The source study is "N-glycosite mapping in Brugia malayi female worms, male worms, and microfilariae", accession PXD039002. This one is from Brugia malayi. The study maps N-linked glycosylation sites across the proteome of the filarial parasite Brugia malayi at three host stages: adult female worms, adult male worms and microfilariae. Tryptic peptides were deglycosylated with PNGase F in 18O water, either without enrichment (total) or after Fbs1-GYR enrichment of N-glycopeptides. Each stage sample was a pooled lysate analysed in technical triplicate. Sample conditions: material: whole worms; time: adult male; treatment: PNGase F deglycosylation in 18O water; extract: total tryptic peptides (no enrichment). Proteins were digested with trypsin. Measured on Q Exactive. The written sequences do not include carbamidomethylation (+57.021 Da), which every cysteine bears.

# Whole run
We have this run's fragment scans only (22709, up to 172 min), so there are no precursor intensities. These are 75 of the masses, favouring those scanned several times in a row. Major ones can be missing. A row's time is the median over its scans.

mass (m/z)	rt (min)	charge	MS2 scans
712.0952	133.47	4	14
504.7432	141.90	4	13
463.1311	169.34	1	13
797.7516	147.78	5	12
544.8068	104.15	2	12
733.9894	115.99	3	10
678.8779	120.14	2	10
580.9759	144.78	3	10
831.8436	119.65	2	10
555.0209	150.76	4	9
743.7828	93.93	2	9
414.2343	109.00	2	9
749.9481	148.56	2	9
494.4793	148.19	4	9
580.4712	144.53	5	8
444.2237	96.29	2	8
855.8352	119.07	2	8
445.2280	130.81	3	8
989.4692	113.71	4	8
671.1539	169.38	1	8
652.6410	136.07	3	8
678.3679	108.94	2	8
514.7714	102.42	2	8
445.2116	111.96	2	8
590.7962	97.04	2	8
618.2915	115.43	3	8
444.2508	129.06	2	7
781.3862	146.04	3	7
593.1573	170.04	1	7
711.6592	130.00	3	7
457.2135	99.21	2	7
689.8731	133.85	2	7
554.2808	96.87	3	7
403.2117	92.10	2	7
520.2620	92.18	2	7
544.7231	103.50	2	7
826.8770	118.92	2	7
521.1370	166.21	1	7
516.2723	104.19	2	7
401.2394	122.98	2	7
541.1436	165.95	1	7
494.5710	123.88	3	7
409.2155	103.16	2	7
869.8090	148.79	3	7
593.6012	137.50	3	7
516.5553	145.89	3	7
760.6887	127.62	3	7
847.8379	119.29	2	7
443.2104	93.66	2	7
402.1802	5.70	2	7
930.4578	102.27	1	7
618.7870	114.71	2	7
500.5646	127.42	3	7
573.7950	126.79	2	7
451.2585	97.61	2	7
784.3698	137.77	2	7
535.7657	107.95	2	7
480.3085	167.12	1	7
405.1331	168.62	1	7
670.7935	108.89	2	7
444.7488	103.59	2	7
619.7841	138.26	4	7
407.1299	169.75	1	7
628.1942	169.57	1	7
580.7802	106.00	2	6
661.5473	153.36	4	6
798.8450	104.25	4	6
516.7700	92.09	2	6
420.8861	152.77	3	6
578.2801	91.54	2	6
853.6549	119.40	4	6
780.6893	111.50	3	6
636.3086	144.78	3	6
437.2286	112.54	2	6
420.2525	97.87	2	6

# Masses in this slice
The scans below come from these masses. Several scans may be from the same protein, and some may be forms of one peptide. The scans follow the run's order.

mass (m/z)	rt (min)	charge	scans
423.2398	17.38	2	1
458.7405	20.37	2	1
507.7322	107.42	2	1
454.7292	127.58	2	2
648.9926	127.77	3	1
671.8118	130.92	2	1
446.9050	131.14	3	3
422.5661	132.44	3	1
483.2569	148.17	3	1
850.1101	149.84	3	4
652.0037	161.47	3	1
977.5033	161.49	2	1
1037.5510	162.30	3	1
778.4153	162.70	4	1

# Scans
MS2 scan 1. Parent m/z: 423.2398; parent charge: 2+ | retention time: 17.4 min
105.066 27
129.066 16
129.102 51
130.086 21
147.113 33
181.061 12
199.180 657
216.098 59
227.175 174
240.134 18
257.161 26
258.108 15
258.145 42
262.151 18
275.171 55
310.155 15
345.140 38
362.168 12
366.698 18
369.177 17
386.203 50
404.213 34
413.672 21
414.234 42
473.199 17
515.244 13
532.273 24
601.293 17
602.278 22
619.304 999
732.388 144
Possible peptides:
#1 LISQEQK: confident, 99%
Protein: Pyruvate kinase (Bma-pyk-1, A0A7I4NLE3)
Matched peaks: {"y1-H2O": 129.10, "y1-NH3": 130.09, "y1": 147.11, "a2": 199.18, "internal SQ": 216.10, "b2": 227.18, "y2-H2O": 257.16, "internal QE": 258.11, "y2-NH3": 258.15, "y2": 275.17, "y5^2": 310.16, "internal SQE": 345.14, "y6^2": 366.70, "y3-H2O": 386.20, "y3": 404.21, "precursor-H2O^2": 414.23, "internal SQEQ": 473.20, "y4-NH3": 515.24, "y4": 532.27, "y5-H2O": 601.29, "y5-NH3": 602.28, "y5": 619.30, "y6": 732.39}

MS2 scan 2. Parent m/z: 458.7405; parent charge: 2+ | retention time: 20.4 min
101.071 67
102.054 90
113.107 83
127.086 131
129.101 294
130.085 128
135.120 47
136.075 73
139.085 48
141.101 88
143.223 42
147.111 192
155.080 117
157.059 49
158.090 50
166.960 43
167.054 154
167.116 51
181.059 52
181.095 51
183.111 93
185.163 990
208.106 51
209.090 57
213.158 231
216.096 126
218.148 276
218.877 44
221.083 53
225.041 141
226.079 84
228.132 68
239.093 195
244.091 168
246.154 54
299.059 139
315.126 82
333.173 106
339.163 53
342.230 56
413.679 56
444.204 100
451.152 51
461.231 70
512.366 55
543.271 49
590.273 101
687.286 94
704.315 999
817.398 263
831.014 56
Possible peptides:
#1 VLNEQDAK: confident, 99%
Protein: ubiquitinyl hydrolase 1 (Bma-atx-3, A0A4E9FLU0)
Matched peaks: {"imm(Q)": 101.07, "imm(E)": 102.05, "y1-H2O": 129.10, "y1-NH3": 130.09, "y1": 147.11, "a2": 185.16, "b2": 213.16, "internal NE-CO": 216.10, "y2": 218.15, "internal NE-H2O": 226.08, "internal LN": 228.13, "internal NE": 244.09, "internal QDA": 315.13, "y3": 333.17, "y4-NH3": 444.20, "y4": 461.23, "y5": 590.27, "y6-NH3": 687.29, "y6": 704.32, "y7": 817.40}

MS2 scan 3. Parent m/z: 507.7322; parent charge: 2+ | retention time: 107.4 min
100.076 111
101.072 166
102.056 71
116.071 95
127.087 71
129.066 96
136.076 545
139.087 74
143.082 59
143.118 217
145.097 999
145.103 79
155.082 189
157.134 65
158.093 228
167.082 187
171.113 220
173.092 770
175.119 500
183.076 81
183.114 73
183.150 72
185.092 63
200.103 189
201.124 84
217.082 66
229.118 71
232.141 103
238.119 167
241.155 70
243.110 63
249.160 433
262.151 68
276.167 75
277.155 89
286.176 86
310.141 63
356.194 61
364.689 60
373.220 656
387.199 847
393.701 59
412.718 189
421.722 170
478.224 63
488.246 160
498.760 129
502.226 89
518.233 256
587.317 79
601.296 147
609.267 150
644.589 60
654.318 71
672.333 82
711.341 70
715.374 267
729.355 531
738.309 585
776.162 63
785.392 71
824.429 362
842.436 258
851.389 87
Possible peptides:
#1 YIEMSESR: confident, 99%
Protein: Ribokinase (Bm18203, A0A5S6PFE9)
Matched peaks: {"imm(E)": 102.06, "imm(Y)": 136.08, "y1-NH3": 158.09, "y1": 175.12, "a2": 249.16, "y2": 262.15, "b2": 277.16, "y4": 478.22, "y5": 609.27, "y6": 738.31, "y7": 851.39}

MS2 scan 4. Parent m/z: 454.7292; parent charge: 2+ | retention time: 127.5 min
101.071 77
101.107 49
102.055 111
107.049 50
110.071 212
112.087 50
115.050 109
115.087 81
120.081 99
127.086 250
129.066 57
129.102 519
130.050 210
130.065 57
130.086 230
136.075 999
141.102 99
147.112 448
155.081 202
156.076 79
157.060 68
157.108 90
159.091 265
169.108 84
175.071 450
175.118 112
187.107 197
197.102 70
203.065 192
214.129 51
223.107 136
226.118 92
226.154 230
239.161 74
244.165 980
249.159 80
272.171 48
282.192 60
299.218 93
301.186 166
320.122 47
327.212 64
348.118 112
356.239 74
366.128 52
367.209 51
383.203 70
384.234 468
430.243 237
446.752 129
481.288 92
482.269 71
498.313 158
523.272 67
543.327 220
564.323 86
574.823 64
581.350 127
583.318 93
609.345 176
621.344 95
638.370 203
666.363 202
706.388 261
Possible peptides:
#1 DSYLWPK: confident, 99%
Protein: Ribokinase (Bm18203, A0A5S6PFE9)
Matched peaks: {"imm(K)": 101.11, "y1-H2O": 129.10, "y1-NH3": 130.09, "imm(Y)": 136.08, "y1": 147.11, "imm(W)": 159.09, "a2": 175.07, "b2": 203.07, "y2-H2O": 226.15, "y2": 244.17, "b3-H2O": 348.12, "b3": 366.13, "y3": 430.24, "y4": 543.33, "y5": 706.39}
Looks chimeric with: RGIGPQGPK/2 at m/z 455.27, with b2 214.13, y3 301.19, b3 327.21, b4 384.23, b5 481.29, y6 583.32, b6 609.35, b7 666.36

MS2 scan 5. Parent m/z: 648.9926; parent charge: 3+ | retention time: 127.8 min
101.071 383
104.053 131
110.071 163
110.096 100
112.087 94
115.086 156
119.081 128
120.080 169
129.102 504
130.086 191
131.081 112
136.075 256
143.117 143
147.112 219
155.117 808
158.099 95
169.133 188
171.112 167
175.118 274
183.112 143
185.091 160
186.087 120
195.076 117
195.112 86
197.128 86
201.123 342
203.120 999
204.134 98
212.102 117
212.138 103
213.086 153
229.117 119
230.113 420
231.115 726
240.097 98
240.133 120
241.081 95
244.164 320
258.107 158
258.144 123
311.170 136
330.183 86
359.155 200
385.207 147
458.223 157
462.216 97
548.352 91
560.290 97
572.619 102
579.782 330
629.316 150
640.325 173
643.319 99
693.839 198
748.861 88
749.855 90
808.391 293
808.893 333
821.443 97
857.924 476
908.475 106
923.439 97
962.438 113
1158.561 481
Possible peptides:
#1 VMVTQEVPVNEEKEEGK: confident, 99%
Protein: Bm618 (Bm618, A0A0J9Y0P3)
Matched peaks: {"imm(Q)": 101.07, "imm(M)": 104.05, "y1-H2O": 129.10, "y1-NH3": 130.09, "y1": 147.11, "a2": 203.12, "y2": 204.13, "b2": 231.12, "internal PVN": 311.17, "b3": 330.18, "internal TQE": 359.16, "internal VTQE": 458.22, "y4": 462.22, "y10^2": 579.78, "y11^2": 629.32, "y12^2": 693.84, "y13-H2O^2": 748.86, "y14^2": 808.39, "y14^2 isotope": 808.89, "y15^2": 857.92, "y16^2": 923.44, "y8": 962.44, "y10": 1158.56}

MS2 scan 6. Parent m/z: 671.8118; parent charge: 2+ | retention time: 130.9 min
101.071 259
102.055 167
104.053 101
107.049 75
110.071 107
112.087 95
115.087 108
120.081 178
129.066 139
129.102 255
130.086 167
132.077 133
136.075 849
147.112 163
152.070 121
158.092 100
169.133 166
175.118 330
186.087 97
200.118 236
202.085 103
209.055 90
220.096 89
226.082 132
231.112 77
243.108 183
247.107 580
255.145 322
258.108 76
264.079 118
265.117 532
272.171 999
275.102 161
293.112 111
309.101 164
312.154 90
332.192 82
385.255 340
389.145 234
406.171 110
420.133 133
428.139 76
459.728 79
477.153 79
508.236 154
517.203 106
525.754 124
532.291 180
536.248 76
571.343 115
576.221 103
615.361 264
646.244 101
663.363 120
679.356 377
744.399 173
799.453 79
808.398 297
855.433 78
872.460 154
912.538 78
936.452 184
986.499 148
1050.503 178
Possible peptides:
#1 EYNQEFM(+15.99)LPR: confident, 99%
Protein: BMA-HSP-25, isoform c (Bma-hsp-25, A0A4E9ERK7)
Matched peaks: {"imm(Q)": 101.07, "a1": 102.06, "imm(M)": 104.05, "imm(R-NH3)": 112.09, "imm(F)": 120.08, "imm(Y)": 136.08, "y1-NH3": 158.09, "y1": 175.12, "internal NQ": 243.11, "y2-NH3": 255.15, "internal QE": 258.11, "a2": 265.12, "y2": 272.17, "b2-H2O": 275.10, "b2": 293.11, "y3": 385.26, "b3-H2O": 389.15, "internal YNQ": 406.17, "y7-H2O^2": 459.73, "b4-H2O": 517.20, "y8^2": 525.75, "y4": 532.29, "y5-CH4SO": 615.36, "b5-H2O": 646.24, "y5": 679.36, "y6-CH4SO": 744.40, "y6": 808.40, "y7-CH4SO": 872.46, "y7": 936.45, "y8-CH4SO": 986.50, "y8": 1050.50}

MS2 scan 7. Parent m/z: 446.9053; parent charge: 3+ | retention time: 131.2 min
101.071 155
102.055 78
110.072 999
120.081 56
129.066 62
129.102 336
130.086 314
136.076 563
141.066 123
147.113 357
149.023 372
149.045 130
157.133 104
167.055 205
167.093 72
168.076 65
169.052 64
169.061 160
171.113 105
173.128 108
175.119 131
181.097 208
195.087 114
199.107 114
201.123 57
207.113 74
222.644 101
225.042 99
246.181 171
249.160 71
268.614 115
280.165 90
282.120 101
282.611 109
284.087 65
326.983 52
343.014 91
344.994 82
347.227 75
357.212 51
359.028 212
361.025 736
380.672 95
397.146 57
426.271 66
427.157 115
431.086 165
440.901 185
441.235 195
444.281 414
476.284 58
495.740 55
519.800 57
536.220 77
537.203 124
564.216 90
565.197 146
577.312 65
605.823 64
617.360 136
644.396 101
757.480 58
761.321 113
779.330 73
Possible peptides:
#1 QGDSGHITVPTVK: confident, 99%
Protein: Ribokinase (Bm18203, A0A5S6PFE9)
Matched peaks: {"a1": 101.07, "imm(H)": 110.07, "y1-H2O": 129.10, "y1-NH3": 130.09, "y1": 147.11, "internal GH-CO": 167.09, "b2-H2O": 168.08, "b2-NH3": 169.06, "internal PT-CO": 171.11, "internal TV-CO": 173.13, "internal PT-H2O": 181.10, "internal GH": 195.09, "internal PT": 199.11, "internal TV": 201.12, "y4^2": 222.64, "y2": 246.18, "internal SGH": 282.12, "b6-H2O^2": 282.61, "b3-NH3": 284.09, "y3": 347.23, "internal DSGH": 397.15, "y4-H2O": 426.27, "b5-H2O": 427.16, "precursor-H2O^3": 440.90, "precursor-H2O^3 isotope": 441.24, "y4": 444.28, "y9^2": 476.28, "y10^2": 519.80, "b6-H2O": 564.22, "b6-NH3": 565.20, "y11^2": 577.31, "y12^2": 605.82, "y6": 644.40, "y7": 757.48, "b8-NH3": 779.33}

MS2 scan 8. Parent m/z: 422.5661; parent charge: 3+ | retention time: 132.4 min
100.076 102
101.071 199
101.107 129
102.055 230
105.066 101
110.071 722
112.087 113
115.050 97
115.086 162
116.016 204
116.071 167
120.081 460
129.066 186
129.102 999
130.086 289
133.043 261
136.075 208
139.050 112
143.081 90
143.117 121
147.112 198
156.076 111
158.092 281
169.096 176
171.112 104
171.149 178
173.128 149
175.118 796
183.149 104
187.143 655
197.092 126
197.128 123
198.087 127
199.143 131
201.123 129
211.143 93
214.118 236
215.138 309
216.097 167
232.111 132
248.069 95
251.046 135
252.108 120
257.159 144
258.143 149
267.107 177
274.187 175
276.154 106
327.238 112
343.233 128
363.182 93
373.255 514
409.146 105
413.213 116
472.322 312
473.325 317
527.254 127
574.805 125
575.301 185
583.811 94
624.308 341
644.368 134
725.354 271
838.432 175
Possible peptides:
#1 VNTLITPNHEK: confident, 99%
Protein: 60S ribosomal protein L23a, putative (Bm4425, A0A0J9XPG8)
Matched peaks: {"imm(K)": 101.11, "imm(E)": 102.06, "imm(H)": 110.07, "y1-H2O": 129.10, "y1-NH3": 130.09, "y1": 147.11, "b2-NH3": 197.09, "b2": 214.12, "y2-H2O": 258.14, "y2": 276.15, "y6^2": 363.18, "y3": 413.21, "y4": 527.25, "y10-H2O^2": 574.81, "y10-NH3^2": 575.30, "y10^2": 583.81, "y5": 624.31, "y6": 725.35, "y7": 838.43}

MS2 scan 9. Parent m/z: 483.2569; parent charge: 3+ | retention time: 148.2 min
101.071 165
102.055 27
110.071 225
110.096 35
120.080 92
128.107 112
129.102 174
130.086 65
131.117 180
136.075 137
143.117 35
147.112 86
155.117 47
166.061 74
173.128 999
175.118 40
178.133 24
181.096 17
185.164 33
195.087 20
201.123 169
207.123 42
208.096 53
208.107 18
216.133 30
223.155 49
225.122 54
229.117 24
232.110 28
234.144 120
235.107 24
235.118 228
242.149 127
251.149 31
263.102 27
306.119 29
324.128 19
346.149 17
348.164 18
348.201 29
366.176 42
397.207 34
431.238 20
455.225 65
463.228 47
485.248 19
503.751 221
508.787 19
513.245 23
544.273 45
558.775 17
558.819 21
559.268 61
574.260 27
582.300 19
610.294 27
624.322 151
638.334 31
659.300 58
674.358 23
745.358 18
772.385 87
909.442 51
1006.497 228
Possible peptides:
#1 TVLQPHIDFYSK: confident, 99%
Protein: BMA-SEC-24.1, isoform b (bma-sec-24.1, A0A0J9Y382)
Matched peaks: {"imm(Q)": 101.07, "imm(H)": 110.07, "imm(F)": 120.08, "y1-H2O": 129.10, "y1-NH3": 130.09, "imm(Y)": 136.08, "y1": 147.11, "a2": 173.13, "b2": 201.12, "internal PH-CO": 207.12, "y2-H2O": 216.13, "internal HI-CO": 223.16, "internal ID": 229.12, "y2": 234.14, "internal DF-CO": 235.11, "internal PH": 235.12, "internal LQ": 242.15, "internal HI": 251.15, "internal DF": 263.10, "internal PHI": 348.20, "internal HID": 366.18, "y3": 397.21, "y7^2": 455.23, "internal PHID": 463.23, "y8^2": 503.75, "internal HIDF": 513.25, "y4": 544.27, "y9-H2O^2": 558.78, "y9-NH3^2": 559.27, "internal PHIDF": 610.29, "y10^2": 624.32, "y5": 659.30, "y6": 772.39, "y7": 909.44, "y8": 1006.50}

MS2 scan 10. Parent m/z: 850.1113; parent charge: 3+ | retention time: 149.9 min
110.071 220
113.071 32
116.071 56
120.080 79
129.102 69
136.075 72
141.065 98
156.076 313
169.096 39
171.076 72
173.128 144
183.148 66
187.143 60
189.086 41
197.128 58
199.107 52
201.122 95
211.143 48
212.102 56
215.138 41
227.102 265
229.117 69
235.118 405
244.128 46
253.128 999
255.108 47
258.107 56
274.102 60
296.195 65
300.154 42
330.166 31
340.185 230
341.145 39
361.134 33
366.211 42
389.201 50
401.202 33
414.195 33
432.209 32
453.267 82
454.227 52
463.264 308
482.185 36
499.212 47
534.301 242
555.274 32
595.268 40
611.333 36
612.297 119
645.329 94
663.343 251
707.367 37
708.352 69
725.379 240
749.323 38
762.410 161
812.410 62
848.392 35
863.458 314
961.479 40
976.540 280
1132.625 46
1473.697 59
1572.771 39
Possible peptides:
#1 GTNPELISSTLSTDGVLTVEAPLPH: confident, 99%
Protein: BMA-HSP-25, isoform c (Bma-hsp-25, A0A4E9ERK7)
Matched peaks: {"imm(H)": 110.07, "b2-H2O": 141.07, "y1": 156.08, "internal AP": 169.10, "internal ST-H2O": 171.08, "internal IS-CO": 173.13, "internal PL-CO": 183.15, "internal TL-CO": 187.14, "internal ST": 189.09, "internal TL-H2O": 197.13, "internal PE-CO": 199.11, "internal IS": 201.12, "internal PL": 211.14, "internal NP": 212.10, "internal TL": 215.14, "internal PE": 227.10, "internal VE": 229.12, "y2-H2O": 235.12, "y2": 253.13, "b3-H2O": 255.11, "internal TDG": 274.10, "internal VEA": 300.15, "internal TVE": 330.17, "internal PEL": 340.19, "internal NPE": 341.15, "internal STDG": 361.13, "y3": 366.21, "internal ISST": 389.20, "internal TVEA": 401.20, "internal PELI": 453.27, "internal NPEL": 454.23, "y4": 463.26, "b5-NH3": 482.19, "b5": 499.21, "y5": 534.30, "b6-NH3": 595.27, "b6": 612.30, "y6-H2O": 645.33, "y6": 663.34, "b7-H2O": 707.37, "b7-NH3": 708.35, "b7": 725.38, "y7": 762.41, "b8": 812.41, "y8": 863.46, "y9": 976.54, "y11": 1132.63, "b15": 1473.70, "b16": 1572.77}

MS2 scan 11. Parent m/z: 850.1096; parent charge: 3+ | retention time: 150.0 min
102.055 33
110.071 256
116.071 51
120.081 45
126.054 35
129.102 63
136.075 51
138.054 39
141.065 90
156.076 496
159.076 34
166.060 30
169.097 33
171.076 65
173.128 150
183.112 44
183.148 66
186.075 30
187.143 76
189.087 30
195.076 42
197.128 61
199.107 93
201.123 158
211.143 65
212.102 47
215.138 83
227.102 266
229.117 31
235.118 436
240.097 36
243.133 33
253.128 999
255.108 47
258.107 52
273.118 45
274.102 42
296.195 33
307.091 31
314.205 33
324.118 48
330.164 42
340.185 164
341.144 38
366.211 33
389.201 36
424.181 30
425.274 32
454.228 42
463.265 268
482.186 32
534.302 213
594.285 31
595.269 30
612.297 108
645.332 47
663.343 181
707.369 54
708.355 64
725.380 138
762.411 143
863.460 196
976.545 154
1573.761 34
Same precursor as scan 10 and at about the same time. Recurring here: scan 10's y2, y3, y4, y5, y6, y7, y8 and y9.
Possible peptides:
#1 GTNPELISSTLSTDGVLTVEAPLPH: confident, 99%
Protein: BMA-HSP-25, isoform c (Bma-hsp-25, A0A4E9ERK7)
Matched peaks: {"imm(E)": 102.06, "imm(H)": 110.07, "b2-H2O": 141.07, "y1": 156.08, "b2": 159.08, "internal AP": 169.10, "internal ST-H2O": 171.08, "internal IS-CO": 173.13, "internal IS-H2O": 183.11, "internal PL-CO": 183.15, "internal TL-CO": 187.14, "internal ST": 189.09, "internal TL-H2O": 197.13, "internal PE-CO": 199.11, "internal IS": 201.12, "internal PL": 211.14, "internal NP": 212.10, "internal TL": 215.14, "internal PE": 227.10, "internal VE": 229.12, "y2-H2O": 235.12, "internal EL": 243.13, "y2": 253.13, "b3-H2O": 255.11, "b3": 273.12, "internal TDG": 274.10, "internal LIS-H2O": 296.20, "internal LIS": 314.21, "internal TVE": 330.16, "internal PEL": 340.19, "internal NPE": 341.14, "y3": 366.21, "internal ISST": 389.20, "internal NPEL": 454.23, "y4": 463.27, "b5-NH3": 482.19, "y5": 534.30, "b6-H2O": 594.29, "b6-NH3": 595.27, "b6": 612.30, "y6-H2O": 645.33, "y6": 663.34, "b7-H2O": 707.37, "b7-NH3": 708.36, "b7": 725.38, "y7": 762.41, "y8": 863.46, "y9": 976.55}

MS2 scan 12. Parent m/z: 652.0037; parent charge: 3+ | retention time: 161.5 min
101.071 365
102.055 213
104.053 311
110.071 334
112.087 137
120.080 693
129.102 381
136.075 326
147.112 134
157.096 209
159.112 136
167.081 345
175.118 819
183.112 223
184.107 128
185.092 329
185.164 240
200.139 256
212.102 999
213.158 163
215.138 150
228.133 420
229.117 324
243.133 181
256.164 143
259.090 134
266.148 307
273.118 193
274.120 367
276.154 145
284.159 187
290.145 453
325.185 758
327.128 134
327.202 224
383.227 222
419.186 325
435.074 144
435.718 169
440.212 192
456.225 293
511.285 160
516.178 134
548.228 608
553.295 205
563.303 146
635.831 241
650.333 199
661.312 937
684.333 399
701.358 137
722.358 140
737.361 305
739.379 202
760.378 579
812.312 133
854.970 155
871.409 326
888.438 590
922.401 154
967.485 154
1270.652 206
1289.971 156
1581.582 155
Possible peptides:
#1 LDPNLMPSVVQVIEEDR: confident, 99%
Protein: BMA-SEC-24.1, isoform b (bma-sec-24.1, A0A0J9Y382)
Matched peaks: {"imm(Q)": 101.07, "imm(E)": 102.06, "imm(M)": 104.05, "imm(R-NH3)": 112.09, "y1": 175.12, "b2": 229.12, "internal PSV-H2O": 266.15, "y2-NH3": 273.12, "internal PSV": 284.16, "y2": 290.15, "internal PNL": 325.19, "internal DPN": 327.13, "internal VVQ": 327.20, "internal PSVV": 383.23, "y3": 419.19, "y7-H2O^2": 435.72, "b4": 440.21, "internal PNLM": 456.23, "internal PSVVQ": 511.29, "y4": 548.23, "b5": 553.30, "y11^2": 635.83, "y5": 661.31, "b6": 684.33, "y12^2": 701.36, "y6": 760.38, "y7-NH3": 871.41, "y7": 888.44, "b9": 967.49, "y11": 1270.65}

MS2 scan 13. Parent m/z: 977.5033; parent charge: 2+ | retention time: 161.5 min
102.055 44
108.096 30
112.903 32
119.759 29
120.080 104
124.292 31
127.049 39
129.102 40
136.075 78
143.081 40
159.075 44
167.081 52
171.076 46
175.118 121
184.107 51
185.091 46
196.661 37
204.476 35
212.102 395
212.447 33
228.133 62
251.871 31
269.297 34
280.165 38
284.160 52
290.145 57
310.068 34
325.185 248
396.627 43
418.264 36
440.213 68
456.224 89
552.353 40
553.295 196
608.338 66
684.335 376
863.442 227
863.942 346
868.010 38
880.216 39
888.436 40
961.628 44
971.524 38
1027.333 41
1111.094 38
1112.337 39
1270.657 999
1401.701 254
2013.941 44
The same neutral mass as scan 12, at another charge and at about the same time. Recurring here: scan 12's b4, b5, b6, y1, y2, y7 and y11.
Possible peptides:
#1 LDPNLMPSVVQVIEEDR: fairly confident, 90%
Protein: BMA-SEC-24.1, isoform b (bma-sec-24.1, A0A0J9Y382)
Matched peaks: {"imm(E)": 102.06, "internal PS-H2O": 167.08, "y1": 175.12, "internal PN-CO": 184.11, "internal PS": 185.09, "internal PN": 212.10, "internal NL": 228.13, "internal PSV": 284.16, "y2": 290.15, "internal PNL": 325.19, "b4": 440.21, "internal PNLM": 456.22, "b5": 553.30, "b6": 684.34, "y15^2": 863.44, "y15^2 isotope": 863.94, "y7": 888.44, "y11": 1270.66, "y12": 1401.70}

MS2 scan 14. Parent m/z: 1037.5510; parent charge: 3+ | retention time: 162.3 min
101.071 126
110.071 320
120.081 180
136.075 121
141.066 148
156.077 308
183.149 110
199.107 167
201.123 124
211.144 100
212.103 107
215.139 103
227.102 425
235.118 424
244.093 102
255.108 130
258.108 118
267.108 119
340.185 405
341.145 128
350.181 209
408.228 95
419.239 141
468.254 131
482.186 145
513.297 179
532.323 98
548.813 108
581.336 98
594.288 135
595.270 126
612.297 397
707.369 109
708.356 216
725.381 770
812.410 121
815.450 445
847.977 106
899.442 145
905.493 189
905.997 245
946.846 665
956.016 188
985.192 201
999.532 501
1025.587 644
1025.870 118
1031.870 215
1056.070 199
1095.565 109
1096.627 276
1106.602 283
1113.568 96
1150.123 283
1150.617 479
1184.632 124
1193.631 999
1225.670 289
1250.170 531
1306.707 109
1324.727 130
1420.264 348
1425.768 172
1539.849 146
Relative to scan 10, the neutral mass is about 562.32 Da heavier. Shared peaks include scan 10's b6, b7, b8 and y1. Moved by the same mass: scan 10's y2 to 815.45 (y7 here), y4 to 1025.59 (y9 here), y5 to 1096.63 (y10 here), y6 to 1225.67 (y11 here), y7 to 1324.73 (y12 here).
Possible peptides:
#1 GTNPELISSTLSTDGVLTVEAPLPHLAIQH: confident, 99%
Protein: BMA-HSP-25, isoform c (Bma-hsp-25, A0A4E9ERK7)
Matched peaks: {"imm(Q)": 101.07, "imm(H)": 110.07, "b2-H2O": 141.07, "y1": 156.08, "internal PL-CO": 183.15, "internal PE-CO": 199.11, "internal IS": 201.12, "internal PL": 211.14, "internal NP": 212.10, "internal TL": 215.14, "internal PE": 227.10, "internal PH": 235.12, "b3-H2O": 255.11, "y2-NH3": 267.11, "internal PEL": 340.19, "internal NPE": 341.15, "y7^2": 408.23, "internal PHLA": 419.24, "y4": 468.25, "b5-NH3": 482.19, "y9^2": 513.30, "internal PHLAI": 532.32, "y10^2": 548.81, "y5": 581.34, "b6-H2O": 594.29, "b6-NH3": 595.27, "b6": 612.30, "b7-H2O": 707.37, "b7-NH3": 708.36, "b7": 725.38, "b8": 812.41, "y7": 815.45, "y16^2": 847.98, "b9": 899.44, "y17^2": 905.49, "y17^2 isotope": 906.00, "y27^3": 946.85, "y18^2": 956.02, "y19^2": 999.53, "y9": 1025.59, "precursor-NH3^3": 1031.87, "y20^2": 1056.07, "b11-H2O": 1095.57, "y10": 1096.63, "y21^2": 1106.60, "b11": 1113.57, "y22^2": 1150.12, "y22^2 isotope": 1150.62, "y23-H2O^2": 1184.63, "y23^2": 1193.63, "y11": 1225.67, "y24^2": 1250.17, "y25^2": 1306.71, "y12": 1324.73, "y13": 1425.77}

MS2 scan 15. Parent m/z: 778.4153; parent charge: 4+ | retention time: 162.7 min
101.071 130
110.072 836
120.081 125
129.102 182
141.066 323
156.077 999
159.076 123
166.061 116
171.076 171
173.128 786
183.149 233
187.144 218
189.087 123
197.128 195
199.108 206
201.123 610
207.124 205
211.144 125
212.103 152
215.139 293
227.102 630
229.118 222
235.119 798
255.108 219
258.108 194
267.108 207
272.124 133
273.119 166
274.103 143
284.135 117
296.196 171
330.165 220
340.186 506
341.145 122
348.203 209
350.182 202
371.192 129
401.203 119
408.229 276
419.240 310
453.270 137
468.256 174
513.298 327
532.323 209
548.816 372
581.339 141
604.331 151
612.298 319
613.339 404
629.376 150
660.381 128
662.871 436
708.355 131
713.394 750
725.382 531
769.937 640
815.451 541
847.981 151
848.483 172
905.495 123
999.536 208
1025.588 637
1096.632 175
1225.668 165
Same neutral mass as scan 14, at another charge and at about the same time. Shared peaks include scan 14's y9, y9^2, y10, y10^2, y11, y16^2, y17^2 and y19^2.
Possible peptides:
#1 GTNPELISSTLSTDGVLTVEAPLPHLAIQH: confident, 99%
Protein: BMA-HSP-25, isoform c (Bma-hsp-25, A0A4E9ERK7)
Matched peaks: {"imm(Q)": 101.07, "imm(H)": 110.07, "b2-H2O": 141.07, "y1": 156.08, "b2": 159.08, "internal ST-H2O": 171.08, "internal IS-CO": 173.13, "internal PL-CO": 183.15, "internal TL-CO": 187.14, "internal ST": 189.09, "internal TL-H2O": 197.13, "internal PE-CO": 199.11, "internal IS": 201.12, "internal PH-CO": 207.12, "internal PL": 211.14, "internal NP": 212.10, "internal TL": 215.14, "internal PE": 227.10, "internal VE": 229.12, "internal PH": 235.12, "b3-H2O": 255.11, "y2-NH3": 267.11, "internal DGV": 272.12, "b3": 273.12, "internal TDG": 274.10, "y2": 284.14, "internal TVE": 330.17, "internal PEL": 340.19, "internal NPE": 341.15, "internal LPH": 348.20, "internal TVEA": 401.20, "y7^2": 408.23, "internal PHLA": 419.24, "internal PELI": 453.27, "y4": 468.26, "y9^2": 513.30, "internal PHLAI": 532.32, "y10^2": 548.82, "y5": 581.34, "y11-H2O^2": 604.33, "b6": 612.30, "y11^2": 613.34, "internal PLPHLA": 629.38, "internal PHLAIQ": 660.38, "y12^2": 662.87, "b7-NH3": 708.36, "y13^2": 713.39, "b7": 725.38, "y14^2": 769.94, "y7": 815.45, "y16^2": 847.98, "y16^2 isotope": 848.48, "y17^2": 905.50, "y19^2": 999.54, "y9": 1025.59, "y10": 1096.63, "y11": 1225.67}

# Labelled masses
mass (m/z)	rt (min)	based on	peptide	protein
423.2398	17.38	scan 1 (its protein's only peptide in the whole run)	LISQEQK	Bma-pyk-1 (rests on one peptide)
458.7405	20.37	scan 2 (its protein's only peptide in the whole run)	VLNEQDAK	Bma-atx-3 (rests on one peptide)
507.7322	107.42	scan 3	YIEMSESR	Ribokinase (A0A5S6PFE9)
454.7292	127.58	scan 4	DSYLWPK	Ribokinase (A0A5S6PFE9)
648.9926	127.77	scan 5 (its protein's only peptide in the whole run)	VMVTQEVPVNEEKEEGK	Bm618 (rests on one peptide)
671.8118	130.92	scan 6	EYNQEFM(+15.99)LPR	Bma-hsp-25
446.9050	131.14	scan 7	QGDSGHITVPTVK	Ribokinase (A0A5S6PFE9)
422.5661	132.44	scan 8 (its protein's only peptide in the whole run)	VNTLITPNHEK	60S ribosomal protein L23a, putative (A0A0J9XPG8) (rests on one peptide)
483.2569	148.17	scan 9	TVLQPHIDFYSK	bma-sec-24.1
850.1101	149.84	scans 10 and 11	GTNPELISSTLSTDGVLTVEAPLPH	Bma-hsp-25
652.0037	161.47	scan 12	LDPNLMPSVVQVIEEDR	bma-sec-24.1
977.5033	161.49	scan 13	LDPNLMPSVVQVIEEDR	bma-sec-24.1
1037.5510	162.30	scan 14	GTNPELISSTLSTDGVLTVEAPLPHLAIQH	Bma-hsp-25
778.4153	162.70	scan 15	GTNPELISSTLSTDGVLTVEAPLPHLAIQH	Bma-hsp-25

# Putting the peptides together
- Scans 3, 4 and 7: 3 peptides of Ribokinase (Bm18203, A0A5S6PFE9). These scans cover residues 82-89, 232-244 and 293-299 of its 307 residues.
- Scans 6, 10, 11, 14 and 15: 3 peptides of BMA-HSP-25, isoform c (Bma-hsp-25, A0A4E9ERK7). These scans cover residues 170-209 of its 209 residues.
- Scans 9, 12 and 13: 2 peptides of BMA-SEC-24.1, isoform b (bma-sec-24.1, A0A0J9Y382). These scans cover residues 303-319 and 653-664 of its 1078 residues.